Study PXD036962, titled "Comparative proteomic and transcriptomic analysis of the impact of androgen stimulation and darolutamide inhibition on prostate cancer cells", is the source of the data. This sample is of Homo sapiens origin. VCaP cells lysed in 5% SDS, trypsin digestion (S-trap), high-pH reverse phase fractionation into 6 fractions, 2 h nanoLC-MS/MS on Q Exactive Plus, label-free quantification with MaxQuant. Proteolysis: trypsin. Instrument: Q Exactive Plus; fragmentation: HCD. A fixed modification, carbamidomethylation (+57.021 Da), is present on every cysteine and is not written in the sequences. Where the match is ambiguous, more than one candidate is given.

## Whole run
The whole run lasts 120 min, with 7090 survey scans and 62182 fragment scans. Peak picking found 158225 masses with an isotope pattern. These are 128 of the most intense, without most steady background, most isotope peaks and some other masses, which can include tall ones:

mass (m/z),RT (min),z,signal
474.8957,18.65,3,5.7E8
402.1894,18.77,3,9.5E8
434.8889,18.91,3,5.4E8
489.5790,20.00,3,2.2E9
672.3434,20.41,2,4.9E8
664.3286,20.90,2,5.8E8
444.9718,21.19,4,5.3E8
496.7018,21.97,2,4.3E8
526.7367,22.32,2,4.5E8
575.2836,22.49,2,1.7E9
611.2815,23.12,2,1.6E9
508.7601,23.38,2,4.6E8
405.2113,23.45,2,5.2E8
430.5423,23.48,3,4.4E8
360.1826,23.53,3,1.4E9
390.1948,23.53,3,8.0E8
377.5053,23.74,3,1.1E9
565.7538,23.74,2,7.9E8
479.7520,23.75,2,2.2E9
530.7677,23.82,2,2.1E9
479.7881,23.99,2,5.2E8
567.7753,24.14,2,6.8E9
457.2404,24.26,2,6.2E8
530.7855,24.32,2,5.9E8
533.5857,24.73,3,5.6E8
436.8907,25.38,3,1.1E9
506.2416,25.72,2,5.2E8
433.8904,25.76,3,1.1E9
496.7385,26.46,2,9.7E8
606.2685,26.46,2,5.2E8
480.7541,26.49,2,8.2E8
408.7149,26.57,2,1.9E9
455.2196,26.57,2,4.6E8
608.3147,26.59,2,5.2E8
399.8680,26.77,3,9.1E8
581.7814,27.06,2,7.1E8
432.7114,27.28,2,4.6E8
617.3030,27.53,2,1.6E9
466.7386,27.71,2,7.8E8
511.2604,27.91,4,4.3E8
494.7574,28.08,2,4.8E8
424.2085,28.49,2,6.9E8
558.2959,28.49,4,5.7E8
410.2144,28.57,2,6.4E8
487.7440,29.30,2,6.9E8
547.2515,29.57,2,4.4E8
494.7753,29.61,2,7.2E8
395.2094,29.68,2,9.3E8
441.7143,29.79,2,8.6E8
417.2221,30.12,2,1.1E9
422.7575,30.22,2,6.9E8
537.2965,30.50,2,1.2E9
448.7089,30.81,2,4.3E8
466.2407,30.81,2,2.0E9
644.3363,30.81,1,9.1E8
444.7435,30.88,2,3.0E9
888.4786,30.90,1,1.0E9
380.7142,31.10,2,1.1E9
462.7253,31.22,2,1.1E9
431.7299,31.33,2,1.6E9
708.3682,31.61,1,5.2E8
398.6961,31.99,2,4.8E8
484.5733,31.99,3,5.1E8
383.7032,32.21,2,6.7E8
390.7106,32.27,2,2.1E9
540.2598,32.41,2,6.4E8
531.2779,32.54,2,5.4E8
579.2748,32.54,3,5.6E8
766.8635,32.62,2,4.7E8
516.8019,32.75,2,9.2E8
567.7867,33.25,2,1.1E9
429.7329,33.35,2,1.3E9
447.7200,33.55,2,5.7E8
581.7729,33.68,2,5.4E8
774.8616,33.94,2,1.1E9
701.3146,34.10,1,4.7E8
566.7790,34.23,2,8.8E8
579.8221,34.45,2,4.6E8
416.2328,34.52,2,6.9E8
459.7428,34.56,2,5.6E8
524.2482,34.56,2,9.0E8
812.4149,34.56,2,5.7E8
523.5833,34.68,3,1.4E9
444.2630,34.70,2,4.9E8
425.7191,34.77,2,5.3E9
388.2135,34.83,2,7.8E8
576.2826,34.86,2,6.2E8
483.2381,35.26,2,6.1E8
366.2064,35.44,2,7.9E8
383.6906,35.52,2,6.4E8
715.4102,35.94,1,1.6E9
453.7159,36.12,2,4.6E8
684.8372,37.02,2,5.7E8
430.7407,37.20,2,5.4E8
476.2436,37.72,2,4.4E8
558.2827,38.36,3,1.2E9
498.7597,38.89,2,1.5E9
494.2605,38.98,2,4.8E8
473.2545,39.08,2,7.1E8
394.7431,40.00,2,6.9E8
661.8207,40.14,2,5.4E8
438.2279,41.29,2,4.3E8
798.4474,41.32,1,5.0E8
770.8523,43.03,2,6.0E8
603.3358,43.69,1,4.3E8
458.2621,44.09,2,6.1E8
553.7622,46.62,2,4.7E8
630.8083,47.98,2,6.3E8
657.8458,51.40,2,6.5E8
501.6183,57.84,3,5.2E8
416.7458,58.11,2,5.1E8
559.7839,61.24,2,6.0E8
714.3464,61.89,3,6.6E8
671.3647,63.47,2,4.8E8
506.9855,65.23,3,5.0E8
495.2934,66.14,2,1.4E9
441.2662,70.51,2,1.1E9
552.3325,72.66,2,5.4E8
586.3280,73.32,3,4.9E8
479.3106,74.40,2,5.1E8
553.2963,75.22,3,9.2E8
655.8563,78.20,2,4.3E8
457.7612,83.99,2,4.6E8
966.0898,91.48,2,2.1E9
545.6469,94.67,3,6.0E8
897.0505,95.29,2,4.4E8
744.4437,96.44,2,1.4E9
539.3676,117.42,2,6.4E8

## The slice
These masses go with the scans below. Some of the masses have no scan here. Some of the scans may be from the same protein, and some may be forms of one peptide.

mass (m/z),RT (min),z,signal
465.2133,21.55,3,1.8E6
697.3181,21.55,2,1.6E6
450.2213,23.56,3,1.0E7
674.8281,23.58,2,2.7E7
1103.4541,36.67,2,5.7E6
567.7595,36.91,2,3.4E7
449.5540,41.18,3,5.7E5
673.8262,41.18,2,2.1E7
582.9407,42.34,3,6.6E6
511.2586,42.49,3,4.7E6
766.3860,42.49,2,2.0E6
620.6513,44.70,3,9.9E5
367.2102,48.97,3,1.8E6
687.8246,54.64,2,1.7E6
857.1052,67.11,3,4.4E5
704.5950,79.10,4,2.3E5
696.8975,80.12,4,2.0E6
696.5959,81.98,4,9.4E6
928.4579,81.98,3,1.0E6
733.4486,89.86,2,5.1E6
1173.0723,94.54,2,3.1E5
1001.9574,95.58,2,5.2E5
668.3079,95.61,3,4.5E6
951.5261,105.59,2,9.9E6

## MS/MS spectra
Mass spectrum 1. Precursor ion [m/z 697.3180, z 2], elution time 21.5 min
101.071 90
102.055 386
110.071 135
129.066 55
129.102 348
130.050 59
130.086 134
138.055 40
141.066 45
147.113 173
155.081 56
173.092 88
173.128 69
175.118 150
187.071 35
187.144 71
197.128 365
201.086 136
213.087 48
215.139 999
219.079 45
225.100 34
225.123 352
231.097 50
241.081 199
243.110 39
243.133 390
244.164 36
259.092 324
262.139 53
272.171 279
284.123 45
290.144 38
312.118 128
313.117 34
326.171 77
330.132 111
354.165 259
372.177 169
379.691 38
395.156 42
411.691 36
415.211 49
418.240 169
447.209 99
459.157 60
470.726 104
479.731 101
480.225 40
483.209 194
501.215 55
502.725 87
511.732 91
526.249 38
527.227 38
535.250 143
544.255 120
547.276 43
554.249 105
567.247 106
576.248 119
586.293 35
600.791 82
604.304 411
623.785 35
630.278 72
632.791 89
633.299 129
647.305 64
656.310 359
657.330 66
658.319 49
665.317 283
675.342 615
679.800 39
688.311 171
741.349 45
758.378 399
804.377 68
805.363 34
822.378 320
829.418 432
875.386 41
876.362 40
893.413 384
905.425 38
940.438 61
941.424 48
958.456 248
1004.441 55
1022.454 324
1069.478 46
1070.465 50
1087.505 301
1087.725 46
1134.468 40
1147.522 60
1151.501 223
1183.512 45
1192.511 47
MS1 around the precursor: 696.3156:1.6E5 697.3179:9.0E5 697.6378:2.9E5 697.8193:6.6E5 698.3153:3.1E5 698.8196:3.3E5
Marked peaks: 101.07 = internal-AG-CO | 102.06 = a1 | 129.07 = internal-AG | 129.10 = y1-H2O | 130.09 = y1-NH3 | 147.11 = y1 | 173.09 = internal-EA-CO | 187.07 = internal-GE | 201.09 = internal-EA | 215.14 = a2 | 219.08 = internal-AM(ox) | 225.12 = b2-H2O | 231.10 = internal-EE-CO | 241.08 = internal-EE-H2O | 243.13 = b2 | 259.09 = internal-EE | 262.14 = y2 | 312.12 = internal-EEA-H2O | 330.13 = internal-EEA | 354.17 = b3-H2O | 372.18 = b3 | 379.69 = y7-CH4SO^2 | 411.69 = y7^2 | 415.21 = y8-CH4SO^2 | 418.24 = y3 | 447.21 = y8^2 | 479.73 = y9-CH4SO^2 | 483.21 = b4-H2O | 501.22 = b4 | 502.73 = y9-H2O^2 | 511.73 = y9^2 | 544.26 = y10-CH4SO^2 | 547.28 = y4 | 554.25 = b5-H2O | 567.25 = y10-H2O^2 | 576.25 = y10^2 | 586.29 = y5-H2O | 600.79 = y11-CH4SO^2 | 604.30 = y5 | 623.79 = y11-H2O^2 | 632.79 = y11^2 | 657.33 = y6-H2O | 658.32 = y6-NH3 | 665.32 = precursor-CH4SO^2 | 675.34 = y6 | 688.31 = precursor-H2O^2 | 758.38 = y7-CH4SO | 804.38 = y7-H2O | 822.38 = y7 | 829.42 = y8-CH4SO | 893.41 = y8 | 958.46 = y9-CH4SO | 1004.44 = y9-H2O | 1022.45 = y9 | 1087.51 = y10-CH4SO | 1134.47 = y10-NH3 | 1151.50 = y10
Peptide matches:
1. ELEEAM(ox)AGERDK (very high, 99%)
Source protein: Lamin-B2 (LMNB2, Q03252)

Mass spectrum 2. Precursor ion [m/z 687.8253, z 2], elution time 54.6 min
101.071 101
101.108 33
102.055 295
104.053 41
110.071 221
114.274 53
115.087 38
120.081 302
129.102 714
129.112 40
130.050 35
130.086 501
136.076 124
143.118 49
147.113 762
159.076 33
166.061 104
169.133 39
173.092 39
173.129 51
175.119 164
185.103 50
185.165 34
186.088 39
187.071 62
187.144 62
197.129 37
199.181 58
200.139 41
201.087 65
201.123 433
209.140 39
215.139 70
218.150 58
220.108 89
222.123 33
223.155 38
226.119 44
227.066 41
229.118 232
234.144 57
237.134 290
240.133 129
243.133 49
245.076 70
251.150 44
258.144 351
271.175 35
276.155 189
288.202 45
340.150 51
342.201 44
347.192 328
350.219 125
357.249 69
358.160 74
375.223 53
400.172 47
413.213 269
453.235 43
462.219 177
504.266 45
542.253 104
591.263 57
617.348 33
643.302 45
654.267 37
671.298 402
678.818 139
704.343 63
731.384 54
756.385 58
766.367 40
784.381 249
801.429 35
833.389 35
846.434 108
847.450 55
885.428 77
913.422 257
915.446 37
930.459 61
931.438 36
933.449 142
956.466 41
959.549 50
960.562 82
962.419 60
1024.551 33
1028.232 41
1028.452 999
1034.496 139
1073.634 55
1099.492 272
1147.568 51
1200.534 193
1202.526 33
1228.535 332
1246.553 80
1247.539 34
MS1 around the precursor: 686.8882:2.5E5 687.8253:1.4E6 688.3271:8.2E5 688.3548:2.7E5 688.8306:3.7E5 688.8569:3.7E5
Marked peaks: 101.11 = immonium K | 102.06 = immonium E | 129.10 = y1-H2O | 129.11 = immonium R | 130.09 = y1-NH3 | 147.11 = y1 | 159.08 = internal-DA-CO | 173.09 = internal-AE-CO | 185.10 = b1 | 187.07 = internal-DA | 201.09 = internal-AE | 201.12 = internal-LD-CO | 215.14 = internal-EL-CO | 227.07 = internal-DE-H2O | 229.12 = internal-LD | 243.13 = internal-EL | 245.08 = internal-DE | 258.14 = y2-H2O | 276.16 = y2 | 340.15 = internal-LDE-H2O | 347.19 = y3 | 358.16 = internal-LDE | 413.21 = b3 | 462.22 = y4 | 542.25 = b4 | 591.26 = y5 | 643.30 = a5 | 654.27 = b5-NH3 | 671.30 = b5 | 678.82 = precursor-H2O^2 | 704.34 = y6 | 756.39 = a6 | 766.37 = b6-H2O | 784.38 = b6 | 833.39 = y7 | 885.43 = a7 | 913.42 = b7 | 1028.45 = b8 | 1099.49 = b9 | 1200.53 = a10 | 1228.54 = b10
Peptide matches:
1. (fo)-RLDEELEDAEK (high, 85%)
Source protein: 26S proteasome non-ATPase regulatory subunit 6 (PSMD6, Q15008)

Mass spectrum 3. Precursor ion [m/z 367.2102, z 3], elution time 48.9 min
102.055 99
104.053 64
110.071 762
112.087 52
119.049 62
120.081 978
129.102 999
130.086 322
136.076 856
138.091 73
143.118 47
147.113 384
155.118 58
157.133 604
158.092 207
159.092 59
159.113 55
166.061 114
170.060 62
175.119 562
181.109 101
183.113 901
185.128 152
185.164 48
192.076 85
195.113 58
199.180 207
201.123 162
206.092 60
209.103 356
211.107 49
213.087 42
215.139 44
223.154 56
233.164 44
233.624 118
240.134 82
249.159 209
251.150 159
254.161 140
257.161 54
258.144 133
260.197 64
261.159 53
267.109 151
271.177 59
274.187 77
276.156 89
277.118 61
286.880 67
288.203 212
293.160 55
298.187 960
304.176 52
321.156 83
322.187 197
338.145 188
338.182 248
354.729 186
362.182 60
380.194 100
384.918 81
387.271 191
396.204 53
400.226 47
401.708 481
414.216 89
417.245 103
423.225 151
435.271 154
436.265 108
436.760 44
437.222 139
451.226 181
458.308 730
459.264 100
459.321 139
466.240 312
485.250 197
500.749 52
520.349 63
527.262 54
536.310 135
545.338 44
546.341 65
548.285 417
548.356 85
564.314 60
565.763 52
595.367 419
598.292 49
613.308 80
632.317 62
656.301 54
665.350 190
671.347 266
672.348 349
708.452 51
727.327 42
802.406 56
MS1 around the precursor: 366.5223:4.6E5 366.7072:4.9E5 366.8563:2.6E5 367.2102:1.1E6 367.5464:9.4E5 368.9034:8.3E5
Marked peaks: 102.06 = immonium E | 110.07 = immonium H | 120.08 = immonium F | 129.10 = y1-H2O | 130.09 = y1-NH3 | 147.11 = y1 | 199.18 = a2 | 258.14 = y2-H2O | 276.16 = y2 | 322.19 = internal-LAH | 338.15 = internal-AHE | 362.18 = internal-HEI-H2O | 380.19 = internal-HEI | 401.71 = y6^2 | 423.23 = y3 | 435.27 = b4 | 437.22 = y7^2 | 451.23 = internal-LAHE | 485.25 = y8-NH3^2 | 527.26 = internal-HEIF | 536.31 = y4 | 564.31 = b5 | 665.35 = y5 | 802.41 = y6
Peptide matches:
1. LLAHEIFEK (very high, 99%)
Source protein: ATP-dependent RNA helicase SUPV3L1, mitochondrial (SUPV3L1, Q8IYB8)

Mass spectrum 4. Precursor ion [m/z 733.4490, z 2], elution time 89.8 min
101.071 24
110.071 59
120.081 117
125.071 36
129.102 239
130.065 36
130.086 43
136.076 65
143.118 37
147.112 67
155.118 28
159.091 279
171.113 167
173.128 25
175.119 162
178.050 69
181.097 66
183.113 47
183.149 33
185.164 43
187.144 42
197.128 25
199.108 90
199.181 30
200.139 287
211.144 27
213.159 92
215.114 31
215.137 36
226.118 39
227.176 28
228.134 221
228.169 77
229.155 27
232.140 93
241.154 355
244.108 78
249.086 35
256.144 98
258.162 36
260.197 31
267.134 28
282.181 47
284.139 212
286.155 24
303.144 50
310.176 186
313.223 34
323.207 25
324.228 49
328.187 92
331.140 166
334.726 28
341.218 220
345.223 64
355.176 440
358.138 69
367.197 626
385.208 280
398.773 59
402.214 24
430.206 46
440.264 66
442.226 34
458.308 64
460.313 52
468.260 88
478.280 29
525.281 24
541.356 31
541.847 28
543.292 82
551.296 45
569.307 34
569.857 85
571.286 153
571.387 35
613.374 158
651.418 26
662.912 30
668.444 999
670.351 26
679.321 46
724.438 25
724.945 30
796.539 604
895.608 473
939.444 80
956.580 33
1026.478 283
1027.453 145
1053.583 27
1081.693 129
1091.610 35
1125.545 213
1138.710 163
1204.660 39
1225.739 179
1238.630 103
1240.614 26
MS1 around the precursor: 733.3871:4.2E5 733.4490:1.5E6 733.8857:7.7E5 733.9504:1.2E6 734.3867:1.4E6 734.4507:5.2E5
Marked peaks: 143.12 = internal-IG-CO | 159.09 = immonium W | 171.11 = internal-IG | 175.12 = y1 | 183.15 = internal-PI-CO | 199.18 = internal-II-CO | 211.14 = internal-PI | 213.16 = a2 | 215.11 = y2-NH3 | 227.18 = internal-II | 228.17 = internal-VK | 232.14 = y2 | 241.15 = b2 | 244.11 = internal-GW | 258.16 = internal-WV-CO | 286.16 = internal-WV | 310.18 = b3-H2O | 324.23 = internal-PII | 328.19 = b3 | 331.14 = internal-SGW | 334.73 = y6^2 | 345.22 = y3 | 367.20 = b4-H2O | 385.21 = b4 | 398.77 = y7^2 | 430.21 = internal-VSGW | 458.31 = y4 | 543.29 = a5 | 569.86 = y10^2 | 571.29 = b5 | 571.39 = y5 | 613.37 = y11^2 | 651.42 = y6-NH3 | 662.91 = y12^2 | 668.44 = y6 | 670.35 = b6 | 724.44 = precursor-H2O^2 | 724.95 = precursor-H2O^2+i | 796.54 = y7 | 895.61 = y8 | 1081.69 = y9 | 1138.71 = y10 | 1225.74 = y11
Peptide matches:
1. (fo)-LVSGWVKPIIIGR (high, 90%)
Source protein: Isocitrate dehydrogenase [NADP] cytoplasmic (IDH1, O75874)

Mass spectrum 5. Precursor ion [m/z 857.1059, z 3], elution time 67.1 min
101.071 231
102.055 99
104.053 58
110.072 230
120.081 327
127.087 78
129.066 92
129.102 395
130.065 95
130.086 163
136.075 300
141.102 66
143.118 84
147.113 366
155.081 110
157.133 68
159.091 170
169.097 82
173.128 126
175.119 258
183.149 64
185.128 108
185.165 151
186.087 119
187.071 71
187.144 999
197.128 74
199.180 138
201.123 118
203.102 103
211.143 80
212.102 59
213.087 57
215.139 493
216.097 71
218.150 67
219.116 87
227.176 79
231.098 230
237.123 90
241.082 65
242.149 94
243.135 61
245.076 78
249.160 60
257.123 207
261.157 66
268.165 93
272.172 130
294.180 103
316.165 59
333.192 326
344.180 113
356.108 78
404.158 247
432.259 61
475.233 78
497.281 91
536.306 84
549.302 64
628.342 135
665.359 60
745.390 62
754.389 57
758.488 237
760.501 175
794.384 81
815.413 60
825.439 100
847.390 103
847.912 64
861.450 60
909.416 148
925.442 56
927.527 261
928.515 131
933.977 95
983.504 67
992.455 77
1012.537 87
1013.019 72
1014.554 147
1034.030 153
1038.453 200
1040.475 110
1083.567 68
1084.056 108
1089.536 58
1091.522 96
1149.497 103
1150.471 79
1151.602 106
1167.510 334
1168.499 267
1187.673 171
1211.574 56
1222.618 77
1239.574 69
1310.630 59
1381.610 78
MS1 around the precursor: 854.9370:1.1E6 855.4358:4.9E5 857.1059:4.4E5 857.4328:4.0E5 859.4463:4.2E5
Marked peaks: 101.07 = a2 | 104.05 = immonium M | 110.07 = immonium H | 129.07 = b2 | 129.10 = y1-H2O | 130.09 = y1-NH3 | 147.11 = y1 | 159.09 = immonium W | 186.09 = internal-GAG | 257.12 = b3 | 316.17 = y2-NH3 | 333.19 = y2 | 404.16 = b4 | 432.26 = y3 | 745.39 = y15-NH3^2 | 927.53 = y8 | 933.98 = y18^2 | 983.50 = y19^2 | 992.46 = b9 | 1014.55 = y9 | 1034.03 = y20^2 | 1083.57 = y21^2 | 1151.60 = y10
Peptide matches:
1. AGQM(ox)VTVW(diox)AAGAGVAHSPPSTLVWK (high, 85%)
Source protein: Lamin-B2 (LMNB2, Q03252)

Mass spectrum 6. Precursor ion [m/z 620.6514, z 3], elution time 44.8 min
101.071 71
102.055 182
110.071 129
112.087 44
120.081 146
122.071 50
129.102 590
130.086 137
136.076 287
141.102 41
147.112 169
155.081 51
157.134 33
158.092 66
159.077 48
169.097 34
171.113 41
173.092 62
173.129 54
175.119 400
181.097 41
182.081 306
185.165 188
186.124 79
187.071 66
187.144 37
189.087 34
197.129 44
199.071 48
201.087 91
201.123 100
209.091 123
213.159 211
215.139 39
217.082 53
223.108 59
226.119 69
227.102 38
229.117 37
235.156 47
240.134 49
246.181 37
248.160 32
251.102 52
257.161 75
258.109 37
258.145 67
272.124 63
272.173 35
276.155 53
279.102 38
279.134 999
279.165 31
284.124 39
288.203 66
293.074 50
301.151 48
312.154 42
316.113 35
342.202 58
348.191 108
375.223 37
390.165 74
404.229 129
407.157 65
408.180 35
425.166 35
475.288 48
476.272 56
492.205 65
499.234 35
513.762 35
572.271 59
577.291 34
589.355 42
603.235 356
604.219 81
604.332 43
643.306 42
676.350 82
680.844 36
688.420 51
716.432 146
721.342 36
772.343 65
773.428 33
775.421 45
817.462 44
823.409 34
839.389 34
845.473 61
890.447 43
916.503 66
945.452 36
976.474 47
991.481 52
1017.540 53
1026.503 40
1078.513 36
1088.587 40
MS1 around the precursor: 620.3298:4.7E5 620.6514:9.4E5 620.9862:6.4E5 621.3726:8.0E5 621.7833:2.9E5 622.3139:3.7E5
Marked peaks: 102.06 = immonium E | 129.10 = y1-H2O | 130.09 = y1-NH3 | 147.11 = y1 | 169.10 = b2-NH3 | 186.12 = b2 | 258.15 = y2-H2O | 276.16 = y2 | 284.12 = b3-NH3 | 301.15 = b3 | 475.29 = y4 | 499.23 = b11-H2O^2 | 572.27 = b6 | 643.31 = b7 | 716.43 = y7 | 772.34 = b8 | 845.47 = y8 | 916.50 = y9 | 1088.59 = y11
Peptide matches:
1. GKDAEAAEATAEGALKAEK (high, 90%)
Source protein: Nuclear receptor corepressor 2 (NCOR2, Q9Y618)

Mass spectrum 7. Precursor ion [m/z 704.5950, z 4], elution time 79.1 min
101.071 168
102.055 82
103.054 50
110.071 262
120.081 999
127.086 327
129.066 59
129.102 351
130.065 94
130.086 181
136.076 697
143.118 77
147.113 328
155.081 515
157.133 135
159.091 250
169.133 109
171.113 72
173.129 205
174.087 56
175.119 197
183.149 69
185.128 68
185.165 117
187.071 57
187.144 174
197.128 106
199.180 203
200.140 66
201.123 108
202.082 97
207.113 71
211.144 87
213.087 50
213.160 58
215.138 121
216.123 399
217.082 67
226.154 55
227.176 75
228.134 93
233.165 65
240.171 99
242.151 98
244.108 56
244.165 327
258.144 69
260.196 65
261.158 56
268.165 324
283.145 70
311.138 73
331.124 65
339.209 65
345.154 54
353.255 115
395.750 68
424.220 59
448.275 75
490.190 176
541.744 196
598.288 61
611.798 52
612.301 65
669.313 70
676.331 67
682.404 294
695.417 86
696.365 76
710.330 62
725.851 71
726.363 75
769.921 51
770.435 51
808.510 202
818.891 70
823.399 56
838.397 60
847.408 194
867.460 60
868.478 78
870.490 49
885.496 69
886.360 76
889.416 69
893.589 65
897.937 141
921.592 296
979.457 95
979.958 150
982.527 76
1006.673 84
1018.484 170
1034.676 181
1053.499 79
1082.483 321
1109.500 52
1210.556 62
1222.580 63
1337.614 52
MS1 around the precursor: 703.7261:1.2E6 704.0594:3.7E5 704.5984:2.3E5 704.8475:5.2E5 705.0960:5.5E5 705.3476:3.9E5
Marked peaks: 101.07 = immonium Q | 102.06 = immonium E | 110.07 = immonium H | 120.08 = immonium F | 127.09 = a2 | 129.10 = y1-H2O | 130.09 = y1-NH3 | 136.08 = immonium Y | 147.11 = y1 | 155.08 = b2 | 159.09 = immonium W | 228.13 = y6^3 | 240.17 = a3 | 260.20 = y2 | 268.17 = b3 | 331.12 = internal-NSE | 345.15 = internal-TGW | 448.28 = y4 | 611.80 = y10^2 | 612.30 = y10^2+i | 669.31 = y11^2 | 725.85 = y12^2 | 818.89 = y13^2 | 838.40 = y14-H2O^2 | 847.41 = y14^2 | 867.46 = y8 | 889.42 = y15-NH3^2 | 897.94 = y15^2 | 979.46 = y16^2 | 979.96 = y16^2+i | 1222.58 = y10 | 1337.61 = y11
Peptide matches:
1. GPLINSEFYTGWLDHW(diox)GQPHSTIK (high, 85%)
Source protein: Beta-galactosidase (GLB1, P16278)

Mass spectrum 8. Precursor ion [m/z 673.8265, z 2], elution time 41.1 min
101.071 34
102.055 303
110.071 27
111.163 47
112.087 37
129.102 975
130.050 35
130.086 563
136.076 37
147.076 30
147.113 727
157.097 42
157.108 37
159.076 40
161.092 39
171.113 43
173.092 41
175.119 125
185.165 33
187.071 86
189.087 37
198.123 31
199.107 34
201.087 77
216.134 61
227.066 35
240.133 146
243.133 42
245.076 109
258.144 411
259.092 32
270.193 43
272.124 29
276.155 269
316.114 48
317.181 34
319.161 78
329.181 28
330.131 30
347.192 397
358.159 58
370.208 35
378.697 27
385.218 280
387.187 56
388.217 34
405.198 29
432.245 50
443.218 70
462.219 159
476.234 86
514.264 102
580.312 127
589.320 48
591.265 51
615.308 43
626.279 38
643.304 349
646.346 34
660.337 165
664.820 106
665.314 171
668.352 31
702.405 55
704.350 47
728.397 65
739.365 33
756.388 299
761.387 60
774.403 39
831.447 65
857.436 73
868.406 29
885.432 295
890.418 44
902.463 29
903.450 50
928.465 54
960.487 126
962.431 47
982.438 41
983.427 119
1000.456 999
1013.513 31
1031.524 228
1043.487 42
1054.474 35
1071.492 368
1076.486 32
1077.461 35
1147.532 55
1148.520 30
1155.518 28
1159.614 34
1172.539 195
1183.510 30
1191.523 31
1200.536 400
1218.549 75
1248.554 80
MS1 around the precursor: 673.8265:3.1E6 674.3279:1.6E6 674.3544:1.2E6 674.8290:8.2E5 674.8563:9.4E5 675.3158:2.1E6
Compared with scan 2, the neutral mass is about 28.00 Da lighter. The peaks in common include scan 2's y1, y2, y3, y4, y5 and y6. Moved by the same mass: that scan's b3 to 385.22, b4 to 514.26, b5 to 643.30, b6 to 756.39, b7 to 885.43.
Marked peaks: 102.06 = immonium E | 112.09 = immonium R-NH3 | 129.10 = y1-H2O | 130.09 = y1-NH3 | 147.11 = y1 | 159.08 = internal-DA-CO | 173.09 = internal-AE-CO | 187.07 = internal-DA | 201.09 = internal-AE | 227.07 = internal-DE-H2O | 243.13 = internal-EL | 245.08 = internal-DE | 258.14 = y2-H2O | 259.09 = internal-EE | 270.19 = b2 | 276.16 = y2 | 316.11 = internal-EDA | 329.18 = y3-H2O | 347.19 = y3 | 358.16 = internal-LDE | 378.70 = b6^2 | 385.22 = b3 | 443.22 = b7^2 | 462.22 = y4 | 514.26 = b4 | 591.27 = y5 | 615.31 = a5 | 626.28 = b5-NH3 | 643.30 = b5 | 664.82 = precursor-H2O^2 | 665.31 = precursor-NH3^2 | 704.35 = y6 | 728.40 = a6 | 739.37 = b6-NH3 | 756.39 = b6 | 857.44 = a7 | 868.41 = b7-NH3 | 885.43 = b7 | 962.43 = y8 | 982.44 = b8-H2O | 983.43 = b8-NH3 | 1000.46 = b8 | 1054.47 = b9-NH3 | 1071.49 = b9 | 1077.46 = y9 | 1172.54 = y10-H2O | 1183.51 = b10-NH3 | 1200.54 = b10
Peptide matches:
1. RLDEELEDAEK (very high, 99%)
Source protein: 26S proteasome non-ATPase regulatory subunit 6 (PSMD6, Q15008)

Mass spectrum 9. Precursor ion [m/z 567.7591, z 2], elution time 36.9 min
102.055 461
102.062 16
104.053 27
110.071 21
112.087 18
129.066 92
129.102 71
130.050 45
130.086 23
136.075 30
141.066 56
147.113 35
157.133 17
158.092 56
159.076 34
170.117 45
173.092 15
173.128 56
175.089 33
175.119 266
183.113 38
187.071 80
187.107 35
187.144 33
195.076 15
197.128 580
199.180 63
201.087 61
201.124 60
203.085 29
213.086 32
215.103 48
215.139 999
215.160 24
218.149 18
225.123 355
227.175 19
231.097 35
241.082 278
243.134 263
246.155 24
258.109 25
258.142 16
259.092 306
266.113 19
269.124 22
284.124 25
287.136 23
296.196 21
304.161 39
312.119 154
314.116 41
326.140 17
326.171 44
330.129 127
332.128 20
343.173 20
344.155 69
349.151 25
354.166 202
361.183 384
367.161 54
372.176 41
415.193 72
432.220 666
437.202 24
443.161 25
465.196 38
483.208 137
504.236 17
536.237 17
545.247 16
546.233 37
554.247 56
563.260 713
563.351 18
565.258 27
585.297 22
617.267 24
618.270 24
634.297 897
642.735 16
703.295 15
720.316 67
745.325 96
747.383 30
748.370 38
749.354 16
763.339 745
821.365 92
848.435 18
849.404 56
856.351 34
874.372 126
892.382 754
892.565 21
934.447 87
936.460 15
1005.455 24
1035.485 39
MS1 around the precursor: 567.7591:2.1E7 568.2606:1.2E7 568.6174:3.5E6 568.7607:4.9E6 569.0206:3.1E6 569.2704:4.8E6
Compared with scan 1, the neutral mass is about 259.12 Da lighter. Recurring here: that scan's b2 and b3. Shifted by that mass: scan 1's y7 to 563.26 (y5 here), y8 to 634.30 (y6 here), y9 to 763.34 (y7 here), y10 to 892.38 (y8 here).
Marked peaks: 102.06 = a1 | 104.05 = immonium M | 112.09 = immonium R-NH3 | 129.07 = internal-AG | 158.09 = y1-NH3 | 159.08 = internal-GE-CO | 173.09 = internal-EA-CO | 175.09 = internal-AM-CO | 175.12 = y1 | 187.07 = internal-GE | 201.09 = internal-EA | 203.09 = internal-AM | 215.14 = a2 | 225.12 = b2-H2O | 231.10 = internal-EE-CO | 241.08 = internal-EE-H2O | 243.13 = b2 | 258.11 = internal-AGE | 259.09 = internal-EE | 287.14 = y2-NH3 | 304.16 = y2 | 312.12 = internal-EEA-H2O | 314.12 = internal-EAM-H2O | 330.13 = internal-EEA | 332.13 = internal-EAM | 343.17 = y3-H2O | 344.16 = y3-NH3 | 354.17 = b3-H2O | 361.18 = y3 | 372.18 = b3 | 415.19 = y4-NH3 | 432.22 = y4 | 483.21 = b4-H2O | 545.25 = y5-H2O | 546.23 = y5-NH3 | 554.25 = b5-H2O | 563.26 = y5 | 617.27 = y6-NH3 | 634.30 = y6 | 703.30 = b6 | 745.33 = y7-H2O | 763.34 = y7 | 874.37 = y8-H2O | 892.38 = y8
Peptide matches:
1. ELEEAMAGER (very high, 99%)
Source protein: Lamin-B2 (LMNB2, Q03252)

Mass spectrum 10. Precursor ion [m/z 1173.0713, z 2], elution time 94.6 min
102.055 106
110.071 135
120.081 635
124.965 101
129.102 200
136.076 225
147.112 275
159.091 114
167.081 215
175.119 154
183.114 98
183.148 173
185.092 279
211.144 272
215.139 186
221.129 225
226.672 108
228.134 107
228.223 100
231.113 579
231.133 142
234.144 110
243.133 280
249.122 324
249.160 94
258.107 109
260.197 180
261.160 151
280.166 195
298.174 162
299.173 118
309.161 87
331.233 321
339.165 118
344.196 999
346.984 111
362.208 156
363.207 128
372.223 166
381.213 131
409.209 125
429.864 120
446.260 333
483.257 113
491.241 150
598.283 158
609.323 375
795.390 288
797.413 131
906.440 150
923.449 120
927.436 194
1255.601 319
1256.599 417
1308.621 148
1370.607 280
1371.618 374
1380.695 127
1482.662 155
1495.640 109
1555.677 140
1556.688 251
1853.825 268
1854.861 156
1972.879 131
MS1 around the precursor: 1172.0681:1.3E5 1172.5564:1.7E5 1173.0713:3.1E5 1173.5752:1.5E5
Marked peaks: 102.06 = immonium E | 120.08 = immonium F | 129.10 = y1-H2O | 136.08 = immonium Y | 147.11 = y1 | 159.09 = immonium W | 167.08 = internal-PS-H2O | 185.09 = internal-PS | 215.14 = internal-TL | 221.13 = a2 | 231.11 = b2-H2O | 243.13 = internal-LE | 249.12 = b2 | 260.20 = y2 | 280.17 = internal-PSL-H2O | 298.17 = internal-PSL | 331.23 = y3 | 344.20 = b3-H2O | 362.21 = b3 | 446.26 = y4 | 483.26 = internal-PSLGQ | 491.24 = b4 | 598.28 = internal-PSLGQN(deam) | 609.32 = y5 | 795.39 = y6 | 906.44 = y7-NH3 | 923.45 = y7 | 1255.60 = y10 | 1256.60 = y10+i
Peptide matches:
1. FTLEPSLGQN(deam)GFQQWYDALK selected as M+2 (high, 85%)
Source protein: TBC1 domain family member 30 (TBC1D30, Q9Y2I9)

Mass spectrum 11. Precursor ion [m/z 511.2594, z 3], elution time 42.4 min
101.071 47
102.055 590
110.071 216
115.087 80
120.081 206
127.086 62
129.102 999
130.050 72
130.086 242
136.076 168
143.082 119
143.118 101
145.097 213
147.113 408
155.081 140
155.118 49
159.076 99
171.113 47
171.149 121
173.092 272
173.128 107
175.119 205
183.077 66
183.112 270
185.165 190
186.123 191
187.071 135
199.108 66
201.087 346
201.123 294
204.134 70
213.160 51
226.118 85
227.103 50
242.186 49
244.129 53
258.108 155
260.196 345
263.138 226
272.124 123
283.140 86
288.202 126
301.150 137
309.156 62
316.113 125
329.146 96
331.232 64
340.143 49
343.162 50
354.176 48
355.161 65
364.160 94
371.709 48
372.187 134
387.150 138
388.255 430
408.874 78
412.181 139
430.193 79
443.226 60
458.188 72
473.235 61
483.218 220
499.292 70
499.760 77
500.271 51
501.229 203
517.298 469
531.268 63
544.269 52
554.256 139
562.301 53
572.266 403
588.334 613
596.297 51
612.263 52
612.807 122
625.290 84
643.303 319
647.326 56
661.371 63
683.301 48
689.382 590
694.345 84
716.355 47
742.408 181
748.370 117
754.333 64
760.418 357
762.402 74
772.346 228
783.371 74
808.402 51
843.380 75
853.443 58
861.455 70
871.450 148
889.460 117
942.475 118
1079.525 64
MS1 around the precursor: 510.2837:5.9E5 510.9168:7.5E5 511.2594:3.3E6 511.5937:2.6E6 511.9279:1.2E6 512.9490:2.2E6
Compared with scan 6, this peptide measures about 328.18 Da lighter. Recurring here: scan 6's b2, b3, b6, b7, b8 and y1. Shifted by that mass: scan 6's y7 to 388.26 (y4 here), y8 to 517.30 (y5 here), y9 to 588.33 (y6 here), y11 to 760.42 (y8 here).
Marked peaks: 102.06 = immonium E | 115.09 = internal-AA-CO | 129.10 = y1-H2O | 130.09 = y1-NH3 | 143.08 = internal-AA | 145.10 = internal-AT-CO | 147.11 = y1 | 155.08 = internal-AT-H2O | 159.08 = internal-DA-CO | 173.09 = internal-AT | 183.08 = internal-AE-H2O | 186.12 = b2 | 187.07 = internal-DA | 201.09 = internal-AE | 242.19 = y2-H2O | 244.13 = internal-KD | 258.11 = internal-AEG | 260.20 = y2 | 272.12 = internal-AEA | 283.14 = b3-H2O | 301.15 = b3 | 316.11 = internal-DAE | 329.15 = internal-AEGA | 331.23 = y3 | 343.16 = internal-AEAA | 354.18 = b4-H2O | 355.16 = b4-NH3 | 371.71 = y8-H2O^2 | 372.19 = b4 | 387.15 = internal-DAEA | 388.26 = y4 | 473.24 = a5 | 483.22 = b5-H2O | 499.29 = y5-H2O | 500.27 = y5-NH3 | 501.23 = b5 | 517.30 = y5 | 544.27 = a6 | 554.26 = b6-H2O | 572.27 = b6 | 588.33 = y6 | 625.29 = b7-H2O | 643.30 = b7 | 689.38 = y7 | 742.41 = y8-H2O | 754.33 = b8-H2O | 760.42 = y8 | 772.35 = b8 | 843.38 = b9 | 871.45 = y9-H2O | 889.46 = y9
Peptide matches:
1. GKDAEAAEATAEGALK (very high, 99%)
Source protein: Nuclear receptor corepressor 2 (NCOR2, Q9Y618)

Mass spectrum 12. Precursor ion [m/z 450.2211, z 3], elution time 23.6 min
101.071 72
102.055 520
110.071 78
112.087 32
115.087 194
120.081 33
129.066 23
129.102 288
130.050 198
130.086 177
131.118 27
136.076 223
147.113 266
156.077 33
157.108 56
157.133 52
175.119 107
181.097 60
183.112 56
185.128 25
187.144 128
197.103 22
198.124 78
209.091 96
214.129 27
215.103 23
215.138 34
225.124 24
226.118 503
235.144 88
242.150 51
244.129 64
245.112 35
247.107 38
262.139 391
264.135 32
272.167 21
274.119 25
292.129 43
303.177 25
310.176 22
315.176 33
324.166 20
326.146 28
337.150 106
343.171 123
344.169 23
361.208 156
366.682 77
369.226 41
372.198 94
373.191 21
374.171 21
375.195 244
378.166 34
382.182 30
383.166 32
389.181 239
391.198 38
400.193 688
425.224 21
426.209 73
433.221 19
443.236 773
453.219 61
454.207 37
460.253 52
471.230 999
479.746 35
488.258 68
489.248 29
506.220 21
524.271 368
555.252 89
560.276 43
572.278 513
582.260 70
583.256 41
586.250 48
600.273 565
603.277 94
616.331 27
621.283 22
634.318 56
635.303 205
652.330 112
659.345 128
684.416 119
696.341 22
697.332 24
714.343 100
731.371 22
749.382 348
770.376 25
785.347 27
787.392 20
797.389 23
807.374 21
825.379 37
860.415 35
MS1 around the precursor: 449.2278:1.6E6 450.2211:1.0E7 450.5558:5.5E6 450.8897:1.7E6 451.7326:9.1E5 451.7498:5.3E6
Marked peaks: 101.07 = immonium Q | 102.06 = immonium E | 112.09 = immonium R-NH3 | 129.07 = internal-GA | 129.10 = y1-H2O | 130.09 = y1-NH3 | 136.08 = immonium Y | 147.11 = y1 | 197.10 = b2-NH3 | 198.12 = internal-PQ-CO | 214.13 = b2 | 215.10 = internal-VD | 226.12 = internal-PQ | 244.13 = y2-H2O | 245.11 = y2-NH3 | 262.14 = y2 | 292.13 = b6-NH3^2 | 315.18 = a3 | 326.15 = b3-NH3 | 343.17 = b3 | 361.21 = y3 | 366.68 = y6-NH3^2 | 372.20 = a4 | 375.20 = y6^2 | 378.17 = internal-YVD | 382.18 = b4-H2O | 383.17 = b4-NH3 | 389.18 = internal-PQY | 391.20 = internal-QYV | 400.19 = b4 | 443.24 = a5 | 453.22 = b5-H2O | 454.21 = b5-NH3 | 471.23 = b5 | 506.22 = internal-QYVD | 524.27 = y4 | 572.28 = a6 | 582.26 = b6-H2O | 600.27 = b6 | 603.28 = internal-PQYVD | 634.32 = y5-H2O | 635.30 = y5-NH3 | 652.33 = y5 | 697.33 = b7 | 731.37 = y6-H2O | 749.38 = y6 | 797.39 = a8 | 807.37 = b8-H2O | 825.38 = b8 | 860.42 = y7-H2O
Peptide matches:
1. RGEGAEPQYVDK (very high, 99%)
Source protein: Fructosamine-3-kinase (FN3K, Q9H479)

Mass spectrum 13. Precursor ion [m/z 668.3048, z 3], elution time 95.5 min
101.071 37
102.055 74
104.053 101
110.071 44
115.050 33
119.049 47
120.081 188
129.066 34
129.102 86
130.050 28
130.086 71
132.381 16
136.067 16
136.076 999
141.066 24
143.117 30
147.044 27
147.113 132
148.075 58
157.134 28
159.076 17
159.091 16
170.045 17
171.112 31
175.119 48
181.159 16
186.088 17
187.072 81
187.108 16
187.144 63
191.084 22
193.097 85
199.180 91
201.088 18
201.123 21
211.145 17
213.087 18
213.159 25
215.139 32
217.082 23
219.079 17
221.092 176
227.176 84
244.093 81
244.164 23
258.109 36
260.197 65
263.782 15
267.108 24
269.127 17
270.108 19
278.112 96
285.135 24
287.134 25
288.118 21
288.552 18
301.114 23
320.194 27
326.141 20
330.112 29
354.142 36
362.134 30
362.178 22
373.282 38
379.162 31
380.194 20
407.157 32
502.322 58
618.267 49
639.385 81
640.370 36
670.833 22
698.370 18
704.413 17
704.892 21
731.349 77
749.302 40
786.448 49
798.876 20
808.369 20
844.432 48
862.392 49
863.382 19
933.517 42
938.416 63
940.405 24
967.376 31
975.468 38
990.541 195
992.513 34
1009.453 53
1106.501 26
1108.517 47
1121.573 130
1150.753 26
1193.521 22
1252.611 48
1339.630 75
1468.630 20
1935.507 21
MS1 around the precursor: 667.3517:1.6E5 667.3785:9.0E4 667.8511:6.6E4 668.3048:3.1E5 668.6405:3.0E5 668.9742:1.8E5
Marked peaks: 101.07 = internal-GA-CO | 102.06 = immonium E | 104.05 = immonium M | 110.07 = immonium H | 115.05 = internal-GG | 120.08 = immonium F | 129.07 = internal-GA | 129.10 = y1-H2O | 130.09 = y1-NH3 | 136.08 = immonium Y | 147.11 = y1 | 159.08 = internal-GE-CO | 187.07 = internal-GE | 187.14 = y3^2 | 191.08 = internal-SM-CO | 193.10 = a2 | 199.18 = internal-LL-CO | 201.09 = internal-AE | 217.08 = internal-ES | 219.08 = internal-SM | 221.09 = b2 | 227.18 = internal-LL | 244.09 = internal-GGE | 258.11 = internal-EGA | 260.20 = y2 | 267.11 = internal-HE | 270.11 = internal-AES-H2O | 278.11 = b3 | 285.14 = internal-FH | 288.12 = internal-AES | 301.11 = internal-GGEG | 320.19 = y5^2 | 373.28 = y3 | 379.16 = a4 | 380.19 = internal-HEL | 407.16 = b4 | 502.32 = y4 | 639.39 = y5 | 786.45 = y6 | 798.88 = y14^2 | 933.52 = y7 | 990.54 = y8 | 1121.57 = y9 | 1252.61 = y10
Peptide matches:
1. YGGEGAESMMGFFHELLK (very high, 99%)
Source protein: 2-oxoadipate dehydrogenase complex component E1 (DHTKD1, Q96HY7)

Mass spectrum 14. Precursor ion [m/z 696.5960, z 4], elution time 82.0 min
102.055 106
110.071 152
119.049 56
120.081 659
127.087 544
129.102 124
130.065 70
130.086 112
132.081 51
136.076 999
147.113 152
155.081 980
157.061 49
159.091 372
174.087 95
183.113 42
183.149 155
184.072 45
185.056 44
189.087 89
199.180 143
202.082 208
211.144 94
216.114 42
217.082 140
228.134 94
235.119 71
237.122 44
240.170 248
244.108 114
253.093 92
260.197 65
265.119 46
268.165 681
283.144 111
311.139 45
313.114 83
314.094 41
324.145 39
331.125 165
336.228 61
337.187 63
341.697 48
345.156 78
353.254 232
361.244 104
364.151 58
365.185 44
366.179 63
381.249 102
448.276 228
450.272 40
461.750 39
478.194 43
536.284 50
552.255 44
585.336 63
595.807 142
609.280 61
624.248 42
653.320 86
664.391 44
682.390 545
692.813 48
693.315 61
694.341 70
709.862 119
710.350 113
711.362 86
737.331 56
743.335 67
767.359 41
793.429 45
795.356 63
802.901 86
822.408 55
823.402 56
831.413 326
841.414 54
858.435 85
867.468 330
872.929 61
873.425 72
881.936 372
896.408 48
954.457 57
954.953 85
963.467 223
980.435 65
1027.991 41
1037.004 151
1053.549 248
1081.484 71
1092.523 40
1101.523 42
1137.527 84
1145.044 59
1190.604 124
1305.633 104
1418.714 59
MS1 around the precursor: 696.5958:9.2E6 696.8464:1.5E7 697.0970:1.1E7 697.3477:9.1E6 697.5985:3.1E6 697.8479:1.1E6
Against scan 7, this peptide measures about 32.00 Da lighter. The peaks in common include that scan's b2, b3, y1, y2, y4, y6^3 and y8. Shifted by that mass, divided by the ion's charge: that scan's y10 to 1190.60, y10^2 to 595.81, y11 to 1305.63, y11^2 to 653.32, y12^2 to 709.86.
Marked peaks: 102.06 = immonium E | 110.07 = immonium H | 120.08 = immonium F | 127.09 = a2 | 129.10 = y1-H2O | 130.09 = y1-NH3 | 136.08 = immonium Y | 147.11 = y1 | 155.08 = b2 | 159.09 = immonium W | 174.09 = internal-NS-CO | 183.15 = internal-PL-CO | 184.07 = internal-NS-H2O | 189.09 = internal-ST | 202.08 = internal-NS | 211.14 = internal-PL | 216.11 = internal-GW-CO | 217.08 = internal-SE | 228.13 = y6^3 | 235.12 = internal-PH | 237.12 = internal-YT-CO | 240.17 = a3 | 244.11 = internal-GW | 253.09 = internal-DH | 260.20 = y2 | 265.12 = internal-YT | 268.17 = b3 | 283.14 = internal-FY-CO | 311.14 = internal-FY | 313.11 = internal-NSE-H2O | 324.15 = internal-HW | 331.13 = internal-NSE | 341.70 = y6^2 | 345.16 = internal-TGW | 353.25 = a4 | 361.24 = y3 | 364.15 = internal-SEF | 366.18 = internal-LDH | 381.25 = b4 | 448.28 = y4 | 478.19 = internal-NSEF | 536.28 = internal-PHSTI | 552.26 = internal-WLDH | 585.34 = y5 | 595.81 = y10^2 | 653.32 = y11^2 | 682.39 = y6 | 694.34 = b7-NH3 | 709.86 = y12^2 | 711.36 = b7 | 802.90 = y13^2 | 822.41 = y14-H2O^2 | 831.41 = y14^2 | 841.41 = b8-NH3 | 858.44 = b8 | 867.47 = y8 | 872.93 = y15-H2O^2 | 873.43 = y15-NH3^2 | 881.94 = y15^2 | 954.46 = y16-H2O^2 | 954.95 = y16-NH3^2 | 963.47 = y16^2 | 1027.99 = y17-H2O^2 | 1037.00 = y17^2 | 1053.55 = y9 | 1092.52 = y18-H2O^2 | 1101.52 = y18^2 | 1145.04 = y19^2 | 1190.60 = y10 | 1305.63 = y11 | 1418.71 = y12
Peptide matches:
1. GPLINSEFYTGWLDHWGQPHSTIK (very high, 99%)
Source protein: Beta-galactosidase (GLB1, P16278)

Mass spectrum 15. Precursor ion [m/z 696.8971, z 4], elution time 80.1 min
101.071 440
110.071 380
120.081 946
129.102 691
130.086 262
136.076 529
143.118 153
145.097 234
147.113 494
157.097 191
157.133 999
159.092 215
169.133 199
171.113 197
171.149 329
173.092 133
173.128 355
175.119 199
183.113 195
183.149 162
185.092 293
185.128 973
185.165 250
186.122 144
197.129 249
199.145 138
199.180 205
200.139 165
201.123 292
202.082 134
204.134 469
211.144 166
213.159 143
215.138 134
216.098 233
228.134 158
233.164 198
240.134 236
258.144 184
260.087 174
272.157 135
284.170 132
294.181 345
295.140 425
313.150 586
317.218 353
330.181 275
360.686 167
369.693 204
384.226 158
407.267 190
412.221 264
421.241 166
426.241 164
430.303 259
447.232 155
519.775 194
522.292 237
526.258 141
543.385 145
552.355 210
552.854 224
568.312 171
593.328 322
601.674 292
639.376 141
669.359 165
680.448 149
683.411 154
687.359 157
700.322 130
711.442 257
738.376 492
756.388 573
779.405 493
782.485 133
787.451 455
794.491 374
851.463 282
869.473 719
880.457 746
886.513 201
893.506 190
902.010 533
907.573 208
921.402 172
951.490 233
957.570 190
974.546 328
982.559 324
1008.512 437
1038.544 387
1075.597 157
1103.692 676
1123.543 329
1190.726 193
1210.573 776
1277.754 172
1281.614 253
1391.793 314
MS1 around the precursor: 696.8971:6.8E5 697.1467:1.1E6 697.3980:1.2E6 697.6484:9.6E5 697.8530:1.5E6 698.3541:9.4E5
Marked peaks: 101.07 = immonium Q | 110.07 = immonium H | 129.10 = y1-H2O | 130.09 = y1-NH3 | 147.11 = y1 | 186.12 = y2-H2O | 204.13 = y2 | 295.14 = internal-PSQ-H2O | 313.15 = internal-PSQ | 317.22 = y3 | 369.69 = b8-H2O^2 | 412.22 = internal-PSQV | 426.24 = b9-H2O^2 | 430.30 = y4 | 526.26 = internal-PSQVN | 543.39 = y5 | 552.36 = y10^2 | 552.85 = y10^2+i | 568.31 = b6 | 601.67 = y17^3 | 639.38 = y12^2 | 669.36 = b7 | 680.45 = y6 | 738.38 = b8-H2O | 756.39 = b8 | 794.49 = y7 | 851.46 = b9-H2O | 869.47 = b9 | 893.51 = y17-NH3^2 | 902.01 = y17^2 | 907.57 = y8 | 982.56 = b10 | 1103.69 = y10 | 1190.73 = y11 | 1277.75 = y12 | 1391.79 = y13
Peptide matches:
1. ADKGPVTSILPSQVNSSPVINHLLLGK (very high, 99%)
Source protein: TBC1 domain family member 30 (TBC1D30, Q9Y2I9)

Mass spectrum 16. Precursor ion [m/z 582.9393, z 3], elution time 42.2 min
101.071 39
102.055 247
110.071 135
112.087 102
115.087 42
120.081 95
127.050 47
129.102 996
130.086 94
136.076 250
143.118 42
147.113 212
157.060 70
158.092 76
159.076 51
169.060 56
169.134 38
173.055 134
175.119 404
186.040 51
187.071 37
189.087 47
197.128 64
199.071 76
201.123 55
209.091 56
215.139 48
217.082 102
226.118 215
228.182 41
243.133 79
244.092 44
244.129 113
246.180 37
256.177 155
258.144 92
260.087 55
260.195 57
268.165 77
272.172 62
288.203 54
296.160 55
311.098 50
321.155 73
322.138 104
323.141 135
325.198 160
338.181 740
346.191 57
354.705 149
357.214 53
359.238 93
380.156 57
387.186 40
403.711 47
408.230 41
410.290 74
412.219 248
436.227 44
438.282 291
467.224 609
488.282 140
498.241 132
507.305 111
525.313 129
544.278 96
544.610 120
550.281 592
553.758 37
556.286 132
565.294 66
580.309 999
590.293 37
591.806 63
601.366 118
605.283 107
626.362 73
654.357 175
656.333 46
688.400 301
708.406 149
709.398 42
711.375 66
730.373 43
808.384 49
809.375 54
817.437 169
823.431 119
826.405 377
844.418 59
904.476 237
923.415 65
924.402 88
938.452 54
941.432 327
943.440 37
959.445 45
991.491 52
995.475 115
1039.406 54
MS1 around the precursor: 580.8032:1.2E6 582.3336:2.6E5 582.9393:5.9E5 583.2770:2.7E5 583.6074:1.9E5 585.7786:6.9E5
Marked peaks: 102.06 = immonium E | 110.07 = immonium H | 112.09 = immonium R-NH3 | 129.10 = y1-H2O | 130.09 = y1-NH3 | 136.08 = immonium Y | 147.11 = y1 | 346.19 = y6-NH3^2 | 354.71 = y6^2 | 403.71 = y7-NH3^2 | 412.22 = y7^2 | 498.24 = y9^2 | 708.41 = y6 | 823.43 = y7 | 995.48 = y9 | 1039.41 = b9
Peptide matches:
1. RETDYSDGDPLDVHK (moderate, 80%)
Source protein: Calcium-activated potassium channel subunit beta-3 (KCNMB3, Q9NPA1), if the peptide is right

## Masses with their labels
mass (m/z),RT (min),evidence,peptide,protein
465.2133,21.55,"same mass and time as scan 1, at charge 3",ELEEAM(ox)AGERDK,LMNB2
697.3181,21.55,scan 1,ELEEAM(ox)AGERDK,LMNB2
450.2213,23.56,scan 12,RGEGAEPQYVDK,FN3K
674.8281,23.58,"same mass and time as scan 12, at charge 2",RGEGAEPQYVDK,FN3K
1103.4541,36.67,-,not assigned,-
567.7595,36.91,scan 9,ELEEAMAGER,LMNB2
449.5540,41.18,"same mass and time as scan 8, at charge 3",RLDEELEDAEK,PSMD6
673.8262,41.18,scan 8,RLDEELEDAEK,PSMD6
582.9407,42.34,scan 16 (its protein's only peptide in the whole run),RETDYSDGDPLDVHK (uncertain),"KCNMB3, if the peptide is right (rests on one peptide)"
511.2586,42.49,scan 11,GKDAEAAEATAEGALK,NCOR2
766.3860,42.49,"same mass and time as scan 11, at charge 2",GKDAEAAEATAEGALK,NCOR2
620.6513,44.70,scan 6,GKDAEAAEATAEGALKAEK,NCOR2
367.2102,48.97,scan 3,LLAHEIFEK,SUPV3L1
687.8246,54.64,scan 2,(fo)-RLDEELEDAEK,PSMD6
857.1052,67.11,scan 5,AGQM(ox)VTVW(diox)AAGAGVAHSPPSTLVWK,LMNB2
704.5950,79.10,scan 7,GPLINSEFYTGWLDHW(diox)GQPHSTIK,GLB1
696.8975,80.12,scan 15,ADKGPVTSILPSQVNSSPVINHLLLGK,TBC1D30
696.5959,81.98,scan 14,GPLINSEFYTGWLDHWGQPHSTIK,GLB1
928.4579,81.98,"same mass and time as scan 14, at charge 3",GPLINSEFYTGWLDHWGQPHSTIK,GLB1
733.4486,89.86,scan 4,(fo)-LVSGWVKPIIIGR,IDH1
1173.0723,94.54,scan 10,FTLEPSLGQN(deam)GFQQWYDALK selected as M+2,TBC1D30
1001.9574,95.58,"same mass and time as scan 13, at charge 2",YGGEGAESMMGFFHELLK,DHTKD1
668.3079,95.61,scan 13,YGGEGAESMMGFFHELLK,DHTKD1
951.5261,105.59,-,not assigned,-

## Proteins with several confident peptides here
- Scans 1, 5 and 9: 3 peptides of Lamin-B2 (LMNB2, Q03252). These scans cover residues 337-348 and 525-549 of its 620 residues.
- Scans 6 and 11: 2 peptides of Nuclear receptor corepressor 2 (NCOR2, Q9Y618). These scans cover residues 877-895 of its 2514 residues.
- Scans 10 and 15: 2 peptides of TBC1 domain family member 30 (TBC1D30, Q9Y2I9). These scans cover residues 222-241 and 662-688 of its 924 residues.